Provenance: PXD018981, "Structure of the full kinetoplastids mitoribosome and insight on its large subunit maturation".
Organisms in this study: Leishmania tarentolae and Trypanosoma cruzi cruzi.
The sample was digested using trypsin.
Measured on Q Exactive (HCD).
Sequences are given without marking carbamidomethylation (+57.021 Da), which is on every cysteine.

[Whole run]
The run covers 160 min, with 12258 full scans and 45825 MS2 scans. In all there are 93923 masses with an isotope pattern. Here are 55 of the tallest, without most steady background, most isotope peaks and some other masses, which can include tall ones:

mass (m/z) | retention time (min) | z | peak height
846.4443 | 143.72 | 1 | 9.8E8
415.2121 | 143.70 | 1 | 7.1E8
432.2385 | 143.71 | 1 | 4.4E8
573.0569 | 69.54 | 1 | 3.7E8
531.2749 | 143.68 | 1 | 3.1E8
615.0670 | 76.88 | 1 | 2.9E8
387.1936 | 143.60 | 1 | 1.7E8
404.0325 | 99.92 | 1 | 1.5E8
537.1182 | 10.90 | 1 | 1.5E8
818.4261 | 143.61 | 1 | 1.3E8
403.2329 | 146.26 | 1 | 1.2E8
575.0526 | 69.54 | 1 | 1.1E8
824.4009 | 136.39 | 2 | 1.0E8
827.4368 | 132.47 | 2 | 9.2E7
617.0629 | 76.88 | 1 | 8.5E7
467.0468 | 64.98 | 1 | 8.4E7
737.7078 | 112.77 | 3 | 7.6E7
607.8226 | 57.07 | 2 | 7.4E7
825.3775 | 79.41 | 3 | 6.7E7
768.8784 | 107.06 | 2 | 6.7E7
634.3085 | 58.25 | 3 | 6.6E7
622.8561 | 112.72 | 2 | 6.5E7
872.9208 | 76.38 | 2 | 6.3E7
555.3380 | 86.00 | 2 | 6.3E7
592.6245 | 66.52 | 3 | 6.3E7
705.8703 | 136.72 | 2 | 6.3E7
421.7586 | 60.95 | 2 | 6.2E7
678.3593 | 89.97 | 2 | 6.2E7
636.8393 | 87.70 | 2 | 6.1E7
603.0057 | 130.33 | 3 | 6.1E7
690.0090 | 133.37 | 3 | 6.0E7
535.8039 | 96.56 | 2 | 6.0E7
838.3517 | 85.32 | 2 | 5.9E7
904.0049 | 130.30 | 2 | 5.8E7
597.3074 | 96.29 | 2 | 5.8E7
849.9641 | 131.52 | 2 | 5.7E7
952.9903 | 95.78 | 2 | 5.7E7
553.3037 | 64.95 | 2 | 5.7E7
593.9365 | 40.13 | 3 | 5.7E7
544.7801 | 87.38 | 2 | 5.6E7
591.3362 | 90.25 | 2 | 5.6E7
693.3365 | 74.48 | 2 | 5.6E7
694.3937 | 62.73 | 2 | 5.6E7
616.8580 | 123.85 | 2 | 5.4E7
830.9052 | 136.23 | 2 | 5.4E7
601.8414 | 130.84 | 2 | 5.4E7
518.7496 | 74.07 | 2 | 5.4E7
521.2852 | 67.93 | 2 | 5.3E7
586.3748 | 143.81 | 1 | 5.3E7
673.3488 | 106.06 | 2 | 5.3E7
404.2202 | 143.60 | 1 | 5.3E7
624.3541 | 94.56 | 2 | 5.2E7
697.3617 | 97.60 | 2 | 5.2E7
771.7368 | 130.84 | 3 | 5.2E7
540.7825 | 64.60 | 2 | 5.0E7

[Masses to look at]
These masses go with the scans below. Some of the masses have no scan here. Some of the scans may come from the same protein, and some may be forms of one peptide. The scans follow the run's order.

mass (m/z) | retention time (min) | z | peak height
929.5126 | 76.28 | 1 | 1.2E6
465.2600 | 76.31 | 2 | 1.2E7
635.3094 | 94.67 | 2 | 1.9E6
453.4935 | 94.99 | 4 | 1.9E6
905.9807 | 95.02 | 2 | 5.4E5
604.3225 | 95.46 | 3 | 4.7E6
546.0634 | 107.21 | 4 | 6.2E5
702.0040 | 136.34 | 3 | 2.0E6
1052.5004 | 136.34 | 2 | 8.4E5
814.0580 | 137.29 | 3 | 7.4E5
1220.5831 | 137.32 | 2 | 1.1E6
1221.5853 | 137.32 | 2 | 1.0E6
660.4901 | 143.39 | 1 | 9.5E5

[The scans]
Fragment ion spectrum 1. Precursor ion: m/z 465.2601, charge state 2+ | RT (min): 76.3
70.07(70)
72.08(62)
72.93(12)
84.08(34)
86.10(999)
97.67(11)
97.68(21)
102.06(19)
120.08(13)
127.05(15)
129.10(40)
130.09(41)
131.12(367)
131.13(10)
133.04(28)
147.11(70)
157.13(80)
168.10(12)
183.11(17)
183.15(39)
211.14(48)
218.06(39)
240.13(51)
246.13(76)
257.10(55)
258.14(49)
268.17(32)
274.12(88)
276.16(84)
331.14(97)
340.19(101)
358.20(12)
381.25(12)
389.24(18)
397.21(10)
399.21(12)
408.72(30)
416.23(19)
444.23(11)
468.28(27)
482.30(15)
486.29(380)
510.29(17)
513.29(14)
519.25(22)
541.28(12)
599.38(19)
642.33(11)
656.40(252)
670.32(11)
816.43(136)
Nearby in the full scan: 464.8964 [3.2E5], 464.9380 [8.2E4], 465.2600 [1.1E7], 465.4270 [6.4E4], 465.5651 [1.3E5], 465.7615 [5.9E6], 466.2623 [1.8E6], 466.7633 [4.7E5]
Leading candidate: LCGLPLEK
P(correct): 99%
Source protein: Mitochondrial RNA binding complex 1 subunit (LtaPh_2119400, A0A640KLW5)
Peak identities:
70.07,P immonium
84.08,K-NH3 immonium
86.10,L/I immonium
102.06,E immonium
129.10,y1-H2O
130.09,y1-NH3
133.04,C(cam) immonium
147.11,y1
183.15,LP-CO internal
211.14,LP internal
218.06,CG internal
246.13,a2
258.14,y2-H2O
268.17,GLP internal
274.12,b2
276.16,y2
331.14,b3
340.19,PLE internal
381.25,GLPL internal
389.24,y3
408.72,y7(2+)
416.23,a4
444.23,b4
468.28,y4-H2O
486.29,y4
513.29,a5
541.28,b5
599.38,y5
656.40,y6
816.43,y7

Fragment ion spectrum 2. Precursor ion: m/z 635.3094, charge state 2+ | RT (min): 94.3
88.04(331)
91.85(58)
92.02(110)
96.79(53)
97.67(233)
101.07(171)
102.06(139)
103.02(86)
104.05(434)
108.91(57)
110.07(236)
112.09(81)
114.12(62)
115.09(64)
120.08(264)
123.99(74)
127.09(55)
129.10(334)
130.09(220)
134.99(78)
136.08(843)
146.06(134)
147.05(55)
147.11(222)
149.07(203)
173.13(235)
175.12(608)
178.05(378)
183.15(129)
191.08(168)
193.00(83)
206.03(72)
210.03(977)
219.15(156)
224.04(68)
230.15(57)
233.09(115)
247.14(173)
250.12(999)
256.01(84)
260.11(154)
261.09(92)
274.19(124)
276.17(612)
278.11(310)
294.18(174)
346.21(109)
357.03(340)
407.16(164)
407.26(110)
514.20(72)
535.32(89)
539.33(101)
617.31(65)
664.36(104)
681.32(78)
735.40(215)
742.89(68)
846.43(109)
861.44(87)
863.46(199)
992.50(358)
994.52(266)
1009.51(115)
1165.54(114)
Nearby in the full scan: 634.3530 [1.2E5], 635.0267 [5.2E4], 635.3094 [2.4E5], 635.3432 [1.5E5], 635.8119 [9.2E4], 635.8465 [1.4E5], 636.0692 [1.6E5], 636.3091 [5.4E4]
Leading candidate: NYEQAEQLFK
P(correct): 99%
Source protein: Mitochondrial RNA binding complex 1 subunit (LtaPh_2119400, A0A640KLW5)
Peak identities:
101.07,Q immonium
102.06,E immonium
120.08,F immonium
129.10,y1-H2O
130.09,y1-NH3
136.08,Y immonium
147.11,y1
250.12,a2
260.11,b2-H2O
261.09,b2-NH3
278.11,b2
294.18,y2
407.16,b3
407.26,y3
535.32,y4
664.36,y5
735.40,y6
846.43,y7-NH3
863.46,y7
992.50,y8

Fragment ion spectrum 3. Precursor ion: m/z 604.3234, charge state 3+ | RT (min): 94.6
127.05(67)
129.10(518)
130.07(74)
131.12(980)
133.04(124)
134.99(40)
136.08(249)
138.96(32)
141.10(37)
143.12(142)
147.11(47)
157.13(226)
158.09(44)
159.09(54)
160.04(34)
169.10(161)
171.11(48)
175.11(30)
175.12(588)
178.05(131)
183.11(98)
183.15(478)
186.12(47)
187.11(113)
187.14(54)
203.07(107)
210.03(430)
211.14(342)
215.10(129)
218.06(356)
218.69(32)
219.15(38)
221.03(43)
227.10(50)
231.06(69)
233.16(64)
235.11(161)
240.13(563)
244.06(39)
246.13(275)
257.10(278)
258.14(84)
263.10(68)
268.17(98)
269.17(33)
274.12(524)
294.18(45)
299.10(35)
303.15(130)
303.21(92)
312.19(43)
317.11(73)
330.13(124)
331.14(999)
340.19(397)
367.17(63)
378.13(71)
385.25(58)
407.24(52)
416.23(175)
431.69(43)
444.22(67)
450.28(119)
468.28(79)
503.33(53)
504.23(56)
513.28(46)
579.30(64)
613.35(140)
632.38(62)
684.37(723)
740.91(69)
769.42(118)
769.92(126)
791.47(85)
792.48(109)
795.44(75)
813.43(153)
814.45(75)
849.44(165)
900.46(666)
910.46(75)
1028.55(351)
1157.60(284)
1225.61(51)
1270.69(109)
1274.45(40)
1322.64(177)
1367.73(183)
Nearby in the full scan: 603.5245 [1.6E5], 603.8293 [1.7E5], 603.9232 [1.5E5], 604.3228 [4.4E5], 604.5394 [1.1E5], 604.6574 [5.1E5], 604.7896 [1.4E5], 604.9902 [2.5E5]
Compared with scan 1, this peptide measures about 881.44 Da heavier. Recurring here: scan 1's b2, b3 and b4. Shifted by that mass, divided by the ion's charge: that scan's y1 to 1028.55 (y8 here), y2 to 1157.60 (y9 here), y3 to 1270.69 (y10 here), y4 to 1367.73 (y11 here), y7(2+) to 849.44 (y14(2+) here).
Leading candidate: LCGLPLEKSEAYFKR
P(correct): 99%
Source protein: Mitochondrial RNA binding complex 1 subunit (LtaPh_2119400, A0A640KLW5)
Peak identities:
133.04,C(cam) immonium
136.08,Y immonium
143.12,GL-CO internal
158.09,y1-NH3
171.11,GL internal
175.12,y1
183.15,LP-CO internal
211.14,LP internal
218.06,CG internal
235.11,AY internal
240.13,EK-H2O internal
246.13,a2
258.14,EK internal
268.17,GLP internal
274.12,b2
303.15,a3
303.21,y2
331.14,b3
340.19,PLE internal
416.23,a4
444.22,b4
450.28,y3
468.28,PLEK internal
513.28,y13(3+)
579.30,y9(2+)
613.35,y4
740.91,y12(2+)
769.42,y13(2+)
769.92,y13(2+) M+1
813.43,y6
849.44,y14(2+)
900.46,y7
1028.55,y8
1157.60,y9
1270.69,y10
1367.73,y11
Another precursor seems to contribute: VDDFITQHHPEWDYETVKR, 4+, precursor 604.54. Ions: b2 215.10, b3 330.13, y4 503.33, y5 632.38, y6 795.44, y7 910.46, y10 1322.64

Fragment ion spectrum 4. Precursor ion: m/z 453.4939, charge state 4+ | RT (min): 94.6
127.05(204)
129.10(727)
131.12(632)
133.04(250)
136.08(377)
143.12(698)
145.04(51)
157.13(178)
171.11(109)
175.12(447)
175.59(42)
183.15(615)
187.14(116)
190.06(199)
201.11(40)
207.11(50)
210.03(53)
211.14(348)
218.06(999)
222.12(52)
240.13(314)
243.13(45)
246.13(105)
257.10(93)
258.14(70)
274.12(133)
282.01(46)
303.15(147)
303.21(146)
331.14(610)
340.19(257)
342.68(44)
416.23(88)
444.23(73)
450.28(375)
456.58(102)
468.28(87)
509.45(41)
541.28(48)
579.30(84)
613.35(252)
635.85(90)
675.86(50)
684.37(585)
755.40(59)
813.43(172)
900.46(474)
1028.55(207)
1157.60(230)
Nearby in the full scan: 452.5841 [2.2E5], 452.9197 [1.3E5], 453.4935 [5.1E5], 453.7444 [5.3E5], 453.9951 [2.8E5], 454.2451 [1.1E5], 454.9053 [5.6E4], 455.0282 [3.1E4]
Same neutral mass as scan 3, at another charge and at about the same time. The peaks in common include that scan's y2, y3, y4, y6, y7, y8, y9 and y9(2+).
Leading candidate: LCGLPLEKSEAYFKR
P(correct): 99%
Source protein: Mitochondrial RNA binding complex 1 subunit (LtaPh_2119400, A0A640KLW5)
Peak identities:
133.04,C(cam) immonium
136.08,Y immonium
143.12,GL-CO internal
171.11,GL internal
175.12,y1
183.15,LP-CO internal
190.06,CG-CO internal
211.14,LP internal
218.06,CG internal
240.13,EK-H2O internal
243.13,LE internal
246.13,a2
258.14,EK internal
274.12,b2
303.15,a3
303.21,y2
331.14,b3
340.19,PLE internal
416.23,a4
444.23,b4
450.28,y3
456.58,y11(3+)
468.28,PLEK internal
541.28,b5
579.30,y9(2+)
613.35,y4
635.85,y10(2+)
675.86,y11-NH3(2+)
684.37,y5
813.43,y6
900.46,y7
1028.55,y8
1157.60,y9

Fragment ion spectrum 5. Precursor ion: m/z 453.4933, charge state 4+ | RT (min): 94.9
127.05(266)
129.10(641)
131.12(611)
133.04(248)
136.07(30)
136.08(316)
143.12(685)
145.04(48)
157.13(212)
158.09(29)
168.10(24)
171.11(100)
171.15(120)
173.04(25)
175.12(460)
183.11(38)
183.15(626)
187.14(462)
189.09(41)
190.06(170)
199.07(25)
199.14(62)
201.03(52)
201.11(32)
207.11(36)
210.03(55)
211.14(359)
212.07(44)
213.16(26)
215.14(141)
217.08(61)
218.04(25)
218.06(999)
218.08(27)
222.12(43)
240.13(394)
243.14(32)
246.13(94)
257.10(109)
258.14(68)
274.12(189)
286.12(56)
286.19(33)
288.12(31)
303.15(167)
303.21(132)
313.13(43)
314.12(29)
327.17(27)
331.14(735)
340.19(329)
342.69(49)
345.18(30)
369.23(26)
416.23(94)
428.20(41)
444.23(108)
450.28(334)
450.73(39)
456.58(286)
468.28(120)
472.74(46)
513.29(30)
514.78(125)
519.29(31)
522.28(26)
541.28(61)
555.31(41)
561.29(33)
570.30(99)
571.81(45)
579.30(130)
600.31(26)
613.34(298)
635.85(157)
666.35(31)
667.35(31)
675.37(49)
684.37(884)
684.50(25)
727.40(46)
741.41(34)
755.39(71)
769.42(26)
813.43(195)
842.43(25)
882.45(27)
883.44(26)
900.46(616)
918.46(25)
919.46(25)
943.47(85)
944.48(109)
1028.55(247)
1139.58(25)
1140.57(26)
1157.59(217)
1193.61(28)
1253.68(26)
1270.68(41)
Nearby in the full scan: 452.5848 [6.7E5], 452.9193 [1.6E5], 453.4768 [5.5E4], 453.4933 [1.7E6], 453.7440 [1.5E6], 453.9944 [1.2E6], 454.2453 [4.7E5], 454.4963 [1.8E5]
The same precursor as scan 4 and at about the same time. Recurring here: scan 4's y4, y6, y7, y8, y9, y9(2+), y10(2+) and y11(3+).
Leading candidate: LCGLPLEKSEAYFKR
P(correct): 99%
Source protein: Mitochondrial RNA binding complex 1 subunit (LtaPh_2119400, A0A640KLW5)
Peak identities:
133.04,C(cam) immonium
136.08,Y immonium
143.12,GL-CO internal
158.09,y1-NH3
171.11,GL internal
175.12,y1
183.15,LP-CO internal
189.09,SE-CO internal
190.06,CG-CO internal
211.14,LP internal
215.14,LE-CO internal
217.08,SE internal
218.06,CG internal
240.13,EK-H2O internal
243.14,LE internal
246.13,a2
258.14,EK internal
274.12,b2
286.19,y2-NH3
288.12,SEA internal
303.15,a3
303.21,y2
313.13,b3-H2O
327.17,EKS-H2O internal
331.14,b3
340.19,PLE internal
342.69,y5(2+)
345.18,EKS internal
416.23,a4
428.20,CGLP internal
444.23,b4
450.28,y3
450.73,y7(2+)
456.58,y11(3+)
468.28,PLEK internal
513.29,y13(3+)
514.78,y8(2+)
541.28,b5
555.31,PLEKS internal
570.30,y9-H2O(2+)
579.30,y9(2+)
613.34,y4
635.85,y10(2+)
667.35,y5-NH3
675.37,y11-H2O(2+)
769.42,y13(2+)
813.43,y6
882.45,y7-H2O
883.44,y7-NH3
900.46,y7
1028.55,y8
1139.58,y9-H2O
1140.57,y9-NH3
1157.59,y9
1270.68,y10

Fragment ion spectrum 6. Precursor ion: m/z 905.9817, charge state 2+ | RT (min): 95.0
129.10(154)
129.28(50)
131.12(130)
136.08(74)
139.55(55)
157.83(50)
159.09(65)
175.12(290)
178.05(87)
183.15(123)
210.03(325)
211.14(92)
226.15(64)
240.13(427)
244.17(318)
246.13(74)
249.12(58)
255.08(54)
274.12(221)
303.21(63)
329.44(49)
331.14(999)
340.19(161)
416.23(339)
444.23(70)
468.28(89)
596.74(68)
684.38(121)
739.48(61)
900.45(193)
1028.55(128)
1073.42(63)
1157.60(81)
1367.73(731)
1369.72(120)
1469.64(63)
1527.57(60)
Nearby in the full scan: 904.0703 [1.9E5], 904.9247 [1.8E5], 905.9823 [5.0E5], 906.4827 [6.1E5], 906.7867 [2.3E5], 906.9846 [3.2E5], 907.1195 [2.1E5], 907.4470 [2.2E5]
The same neutral mass as scan 3, at another charge and at about the same time. Recurring here: scan 3's b3, b4, y1, y2, y7, y8, y9 and y11.
Leading candidate: LCGLPLEKSEAYFKR
P(correct): 99%
Source protein: Mitochondrial RNA binding complex 1 subunit (LtaPh_2119400, A0A640KLW5)
Peak identities:
136.08,Y immonium
175.12,y1
183.15,LP-CO internal
211.14,LP internal
246.13,a2
274.12,b2
303.21,y2
331.14,b3
340.19,PLE internal
416.23,a4
444.23,b4
468.28,PLEK internal
684.38,y5
900.45,y7
1028.55,y8
1157.60,y9
1367.73,y11

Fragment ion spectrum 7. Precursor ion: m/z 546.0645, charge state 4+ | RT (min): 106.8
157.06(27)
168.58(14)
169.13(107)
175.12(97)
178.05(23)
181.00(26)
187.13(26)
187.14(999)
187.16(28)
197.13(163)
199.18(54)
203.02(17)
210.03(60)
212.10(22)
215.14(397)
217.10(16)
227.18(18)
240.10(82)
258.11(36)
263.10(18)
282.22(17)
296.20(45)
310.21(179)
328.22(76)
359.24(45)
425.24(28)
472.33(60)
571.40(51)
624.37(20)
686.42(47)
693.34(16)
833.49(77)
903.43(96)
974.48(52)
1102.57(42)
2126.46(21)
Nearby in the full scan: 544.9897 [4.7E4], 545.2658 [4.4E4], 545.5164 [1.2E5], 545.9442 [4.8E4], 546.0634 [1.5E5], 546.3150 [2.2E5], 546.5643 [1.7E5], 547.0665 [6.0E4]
Leading candidate: TIITLLPVVEKAPKENMER
P(correct): 90%
Source protein: Mitochondrial RNA binding complex 1 subunit (LtaPh_2119400, A0A640KLW5)
Peak identities:
175.12,y1
187.14,a2
197.13,b2-H2O
199.18,II-CO internal
215.14,b2
227.18,II internal
296.20,PVV internal
310.21,b3-H2O
328.22,b3
425.24,PVVE internal
624.37,PVVEKA internal
903.43,y7
974.48,y8
1102.57,y9
Another precursor seems to contribute: EQFDVIALR, 2+, precursor 545.80. Ions: b2 258.11, y3 359.24, y4 472.33, y5 571.40, y6 686.42, y7 833.49

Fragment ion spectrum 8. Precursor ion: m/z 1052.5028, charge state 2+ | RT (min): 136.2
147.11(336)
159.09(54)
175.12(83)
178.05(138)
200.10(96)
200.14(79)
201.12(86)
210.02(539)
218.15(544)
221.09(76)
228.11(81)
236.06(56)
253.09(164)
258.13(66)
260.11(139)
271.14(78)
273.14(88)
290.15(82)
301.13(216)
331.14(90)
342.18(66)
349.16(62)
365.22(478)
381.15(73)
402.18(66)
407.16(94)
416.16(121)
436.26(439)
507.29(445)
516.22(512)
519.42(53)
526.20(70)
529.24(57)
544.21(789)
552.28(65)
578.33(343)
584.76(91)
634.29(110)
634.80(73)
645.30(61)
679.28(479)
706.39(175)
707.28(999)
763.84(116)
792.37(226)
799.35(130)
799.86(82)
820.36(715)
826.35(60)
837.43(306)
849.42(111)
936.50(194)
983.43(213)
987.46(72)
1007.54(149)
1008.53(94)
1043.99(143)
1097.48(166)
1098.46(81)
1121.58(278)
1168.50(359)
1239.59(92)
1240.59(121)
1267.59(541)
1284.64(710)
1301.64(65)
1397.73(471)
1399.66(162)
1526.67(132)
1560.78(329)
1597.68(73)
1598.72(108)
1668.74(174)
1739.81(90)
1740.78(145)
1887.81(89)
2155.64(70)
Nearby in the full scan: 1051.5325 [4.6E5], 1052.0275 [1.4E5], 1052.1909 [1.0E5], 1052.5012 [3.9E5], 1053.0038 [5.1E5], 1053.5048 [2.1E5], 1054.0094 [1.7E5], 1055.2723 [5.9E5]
Leading candidate: YGADHYIYNAVMQAAAFAK
P(correct): 99%
Source protein: Mitochondrial RNA binding complex 1 subunit (LtaPh_2119400, A0A640KLW5)
Peak identities:
147.11,y1
200.10,QA internal
200.14,y2-H2O
201.12,y2-NH3
218.15,y2
221.09,b2
253.09,DH internal
260.11,MQ internal
271.14,QAA internal
273.14,HY-CO internal
290.15,AAF internal
301.13,HY internal
331.14,MQA internal
342.18,QAAA internal
365.22,y3
381.15,GADH internal
402.18,MQAA internal
407.16,b4
416.16,DHY internal
436.26,y4
507.29,y5
516.22,a5
526.20,b5-H2O
529.24,DHYI internal
544.21,b5
578.33,y6
584.76,b10(2+)
634.29,b11(2+)
679.28,a6
706.39,y7
707.28,b6
763.84,b13(2+)
792.37,a7
799.35,b14(2+)
820.36,b7
826.35,b15-NH3(2+)
837.43,y8
849.42,y15(2+)
936.50,y9
983.43,b8
1007.54,y10
1043.99,p-NH3(2+)
1097.48,b9
1121.58,y11
1168.50,b10
1267.59,b11
1284.64,y12
1397.73,y13
1526.67,b13
1560.78,y14
1668.74,b15
1739.81,b16

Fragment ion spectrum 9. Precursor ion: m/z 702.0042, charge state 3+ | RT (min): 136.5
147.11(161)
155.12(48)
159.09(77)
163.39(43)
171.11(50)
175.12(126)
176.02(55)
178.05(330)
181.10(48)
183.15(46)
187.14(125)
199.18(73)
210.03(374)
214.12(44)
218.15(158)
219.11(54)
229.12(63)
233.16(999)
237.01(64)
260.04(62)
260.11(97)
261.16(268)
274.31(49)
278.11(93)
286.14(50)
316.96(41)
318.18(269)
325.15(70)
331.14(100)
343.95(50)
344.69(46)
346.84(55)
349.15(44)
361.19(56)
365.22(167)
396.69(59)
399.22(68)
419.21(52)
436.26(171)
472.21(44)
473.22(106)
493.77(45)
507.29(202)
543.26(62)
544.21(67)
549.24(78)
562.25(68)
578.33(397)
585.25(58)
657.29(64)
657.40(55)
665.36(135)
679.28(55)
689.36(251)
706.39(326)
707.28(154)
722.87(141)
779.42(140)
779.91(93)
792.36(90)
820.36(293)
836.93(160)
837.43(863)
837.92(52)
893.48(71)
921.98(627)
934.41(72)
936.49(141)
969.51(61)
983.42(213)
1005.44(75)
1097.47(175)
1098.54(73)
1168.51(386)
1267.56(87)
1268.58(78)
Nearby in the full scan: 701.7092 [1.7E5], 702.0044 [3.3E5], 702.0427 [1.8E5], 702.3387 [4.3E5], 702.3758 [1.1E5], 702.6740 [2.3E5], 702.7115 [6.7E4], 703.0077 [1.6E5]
The same neutral mass as scan 8, in a different charge state and at about the same time. Shared peaks include scan 8's y2, y3, y4, y5, y6, y7, y8 and y9.
Leading candidate: YGADHYIYNAVMQAAAFAK
P(correct): 99%
Source protein: Mitochondrial RNA binding complex 1 subunit (LtaPh_2119400, A0A640KLW5)
Peak identities:
147.11,y1
214.12,AAA internal
218.15,y2
331.14,MQA internal
361.19,AAAF internal
365.22,y3
419.21,y8(2+)
436.26,y4
507.29,y5
544.21,b5
549.24,b9(2+)
578.33,y6
679.28,a6
689.36,y7-NH3
706.39,y7
707.28,b6
820.36,b7
837.43,y8
936.49,y9
983.42,b8
1097.47,b9
1168.51,b10
1267.56,b11

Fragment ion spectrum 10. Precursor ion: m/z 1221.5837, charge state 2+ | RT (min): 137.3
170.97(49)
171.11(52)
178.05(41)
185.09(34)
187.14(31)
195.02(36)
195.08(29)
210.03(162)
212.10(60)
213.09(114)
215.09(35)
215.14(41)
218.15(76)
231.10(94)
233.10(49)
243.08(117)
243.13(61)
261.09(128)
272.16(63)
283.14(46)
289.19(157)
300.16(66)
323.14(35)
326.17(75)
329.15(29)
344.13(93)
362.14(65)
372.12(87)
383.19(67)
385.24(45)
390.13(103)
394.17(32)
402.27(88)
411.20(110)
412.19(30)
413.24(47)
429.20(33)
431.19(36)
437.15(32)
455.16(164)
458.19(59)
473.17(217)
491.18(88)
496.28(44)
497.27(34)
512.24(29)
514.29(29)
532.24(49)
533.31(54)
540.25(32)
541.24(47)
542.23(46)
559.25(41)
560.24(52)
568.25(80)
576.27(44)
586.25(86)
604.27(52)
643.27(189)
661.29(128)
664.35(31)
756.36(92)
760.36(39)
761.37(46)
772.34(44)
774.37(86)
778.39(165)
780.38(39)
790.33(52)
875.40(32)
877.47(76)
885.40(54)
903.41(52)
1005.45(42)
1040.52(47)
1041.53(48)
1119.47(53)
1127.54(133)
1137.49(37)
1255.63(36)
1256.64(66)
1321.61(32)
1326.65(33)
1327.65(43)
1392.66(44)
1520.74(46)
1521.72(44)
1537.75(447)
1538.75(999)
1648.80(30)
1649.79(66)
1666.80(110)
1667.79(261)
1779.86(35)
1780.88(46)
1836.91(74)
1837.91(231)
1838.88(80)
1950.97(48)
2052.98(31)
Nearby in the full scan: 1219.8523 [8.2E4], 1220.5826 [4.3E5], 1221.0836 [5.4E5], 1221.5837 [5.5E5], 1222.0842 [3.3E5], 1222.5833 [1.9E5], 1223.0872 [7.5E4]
Leading candidate: EMETLGLEPNAQSYVNMMLAAK picked at isotope +2
P(correct): 90%
Competing matches: EMETLGLEPN(deam)AQSYVNMMLAAK picked at isotope +1, 5%
Source protein: Mitochondrial RNA binding complex 1 subunit (LtaPh_2119400, A0A640KLW5)
Peak identities, assuming the first:
171.11,LG internal
187.14,TL-CO internal
212.10,PN internal
213.09,ET-H2O internal
215.14,TL internal
218.15,y2
231.10,ET internal
233.10,a2
243.08,b2-H2O
243.13,LE internal
261.09,b2
272.16,y3-NH3
283.14,PNA internal
289.19,y3
300.16,GLE internal
362.14,a3
372.12,b3-H2O
385.24,y4-NH3
390.13,b3
402.27,y4
411.20,PNAQ internal
413.24,LGLE internal
473.17,b4-H2O
491.18,b4
533.31,y5
576.27,a5
586.25,b5-H2O
604.27,b5
643.27,b6-H2O
661.29,b6
664.35,y6
756.36,b7-H2O
761.37,y7-NH3
774.37,b7
778.39,y7
877.47,y8
885.40,b8-H2O
903.41,b8
1040.52,y9
1041.53,y9 M+1
1127.54,y10
1255.63,y11
1256.64,y11 M+1
1326.65,y12
1327.65,y12 M+1
1520.74,y14-NH3
1537.75,y14
1538.75,y14 M+1
1648.80,y15-H2O
1649.79,y15-NH3
1666.80,y15
1667.79,y15 M+1
1779.86,y16
1836.91,y17
1837.91,y17 M+1

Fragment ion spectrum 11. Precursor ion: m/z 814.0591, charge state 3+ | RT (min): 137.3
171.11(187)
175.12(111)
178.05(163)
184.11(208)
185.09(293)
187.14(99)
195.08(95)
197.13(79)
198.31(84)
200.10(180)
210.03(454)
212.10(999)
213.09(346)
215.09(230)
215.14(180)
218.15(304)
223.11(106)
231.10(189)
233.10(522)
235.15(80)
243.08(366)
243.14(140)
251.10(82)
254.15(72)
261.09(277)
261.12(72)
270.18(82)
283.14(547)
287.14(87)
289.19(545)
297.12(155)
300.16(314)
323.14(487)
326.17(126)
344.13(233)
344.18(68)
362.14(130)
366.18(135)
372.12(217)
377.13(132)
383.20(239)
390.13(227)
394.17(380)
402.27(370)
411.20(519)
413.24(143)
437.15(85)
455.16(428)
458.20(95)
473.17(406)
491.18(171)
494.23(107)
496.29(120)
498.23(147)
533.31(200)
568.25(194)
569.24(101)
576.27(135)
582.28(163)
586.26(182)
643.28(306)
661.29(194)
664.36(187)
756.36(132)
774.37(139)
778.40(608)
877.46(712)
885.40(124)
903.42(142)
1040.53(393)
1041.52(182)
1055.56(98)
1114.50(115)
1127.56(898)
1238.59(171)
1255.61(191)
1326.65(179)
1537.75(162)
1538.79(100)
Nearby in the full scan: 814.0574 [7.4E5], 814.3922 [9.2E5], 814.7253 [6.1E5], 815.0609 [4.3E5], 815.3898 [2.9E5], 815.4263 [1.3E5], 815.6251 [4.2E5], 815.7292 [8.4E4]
Leading candidate: EMETLGLEPNAQSYVNMMLAAK
P(correct): 99%
Source protein: Mitochondrial RNA binding complex 1 subunit (LtaPh_2119400, A0A640KLW5)
Peak identities:
171.11,LG internal
184.11,PN-CO internal
187.14,TL-CO internal
197.13,TL-H2O internal
200.10,AQ internal
212.10,PN internal
213.09,ET-H2O internal
215.14,TL internal
218.15,y2
223.11,SY-CO internal
231.10,ET internal
233.10,a2
243.08,b2-H2O
243.14,LE internal
251.10,SY internal
261.09,b2
283.14,PNA internal
289.19,y3
326.17,ETL-H2O internal
344.18,ETL internal
362.14,a3
372.12,b3-H2O
377.13,NMM internal
390.13,b3
402.27,y4
411.20,PNAQ internal
413.24,LGLE internal
473.17,b4-H2O
491.18,b4
498.23,PNAQS internal
533.31,y5
586.26,b5-H2O
643.28,b6-H2O
661.29,b6
664.36,y6
756.36,b7-H2O
774.37,b7
778.40,y7
877.46,y8
885.40,b8-H2O
903.42,b8
1040.53,y9
1114.50,b10
1127.56,y10
1238.59,y11-NH3
1255.61,y11
1326.65,y12
1537.75,y14

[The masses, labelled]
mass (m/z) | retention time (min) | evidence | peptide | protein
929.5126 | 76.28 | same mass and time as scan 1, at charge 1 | LCGLPLEK | Mitochondrial RNA binding complex 1 subunit (A0A640KLW5)
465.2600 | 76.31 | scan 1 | LCGLPLEK | Mitochondrial RNA binding complex 1 subunit (A0A640KLW5)
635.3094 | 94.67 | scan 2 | NYEQAEQLFK | Mitochondrial RNA binding complex 1 subunit (A0A640KLW5)
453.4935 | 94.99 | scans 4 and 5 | LCGLPLEKSEAYFKR | Mitochondrial RNA binding complex 1 subunit (A0A640KLW5)
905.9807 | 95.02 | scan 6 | LCGLPLEKSEAYFKR | Mitochondrial RNA binding complex 1 subunit (A0A640KLW5)
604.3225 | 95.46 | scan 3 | LCGLPLEKSEAYFKR | Mitochondrial RNA binding complex 1 subunit (A0A640KLW5)
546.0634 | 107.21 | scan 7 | TIITLLPVVEKAPKENMER | Mitochondrial RNA binding complex 1 subunit (A0A640KLW5)
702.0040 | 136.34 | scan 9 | YGADHYIYNAVMQAAAFAK | Mitochondrial RNA binding complex 1 subunit (A0A640KLW5)
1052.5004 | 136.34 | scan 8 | YGADHYIYNAVMQAAAFAK | Mitochondrial RNA binding complex 1 subunit (A0A640KLW5)
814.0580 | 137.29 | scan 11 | EMETLGLEPNAQSYVNMMLAAK | Mitochondrial RNA binding complex 1 subunit (A0A640KLW5)
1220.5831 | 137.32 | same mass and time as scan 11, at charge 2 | EMETLGLEPNAQSYVNMMLAAK | Mitochondrial RNA binding complex 1 subunit (A0A640KLW5)
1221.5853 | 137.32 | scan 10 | EMETLGLEPNAQSYVNMMLAAK picked at isotope +2 | Mitochondrial RNA binding complex 1 subunit (A0A640KLW5)
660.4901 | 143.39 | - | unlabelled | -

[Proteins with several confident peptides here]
- Scans 1, 2, 3, 4, 5, 6, 7, 8, 9, 10 and 11: 6 peptides of Mitochondrial RNA binding complex 1 subunit (LtaPh_2119400, A0A640KLW5). These scans cover residues 110-128 and 140-205 of its 340 residues.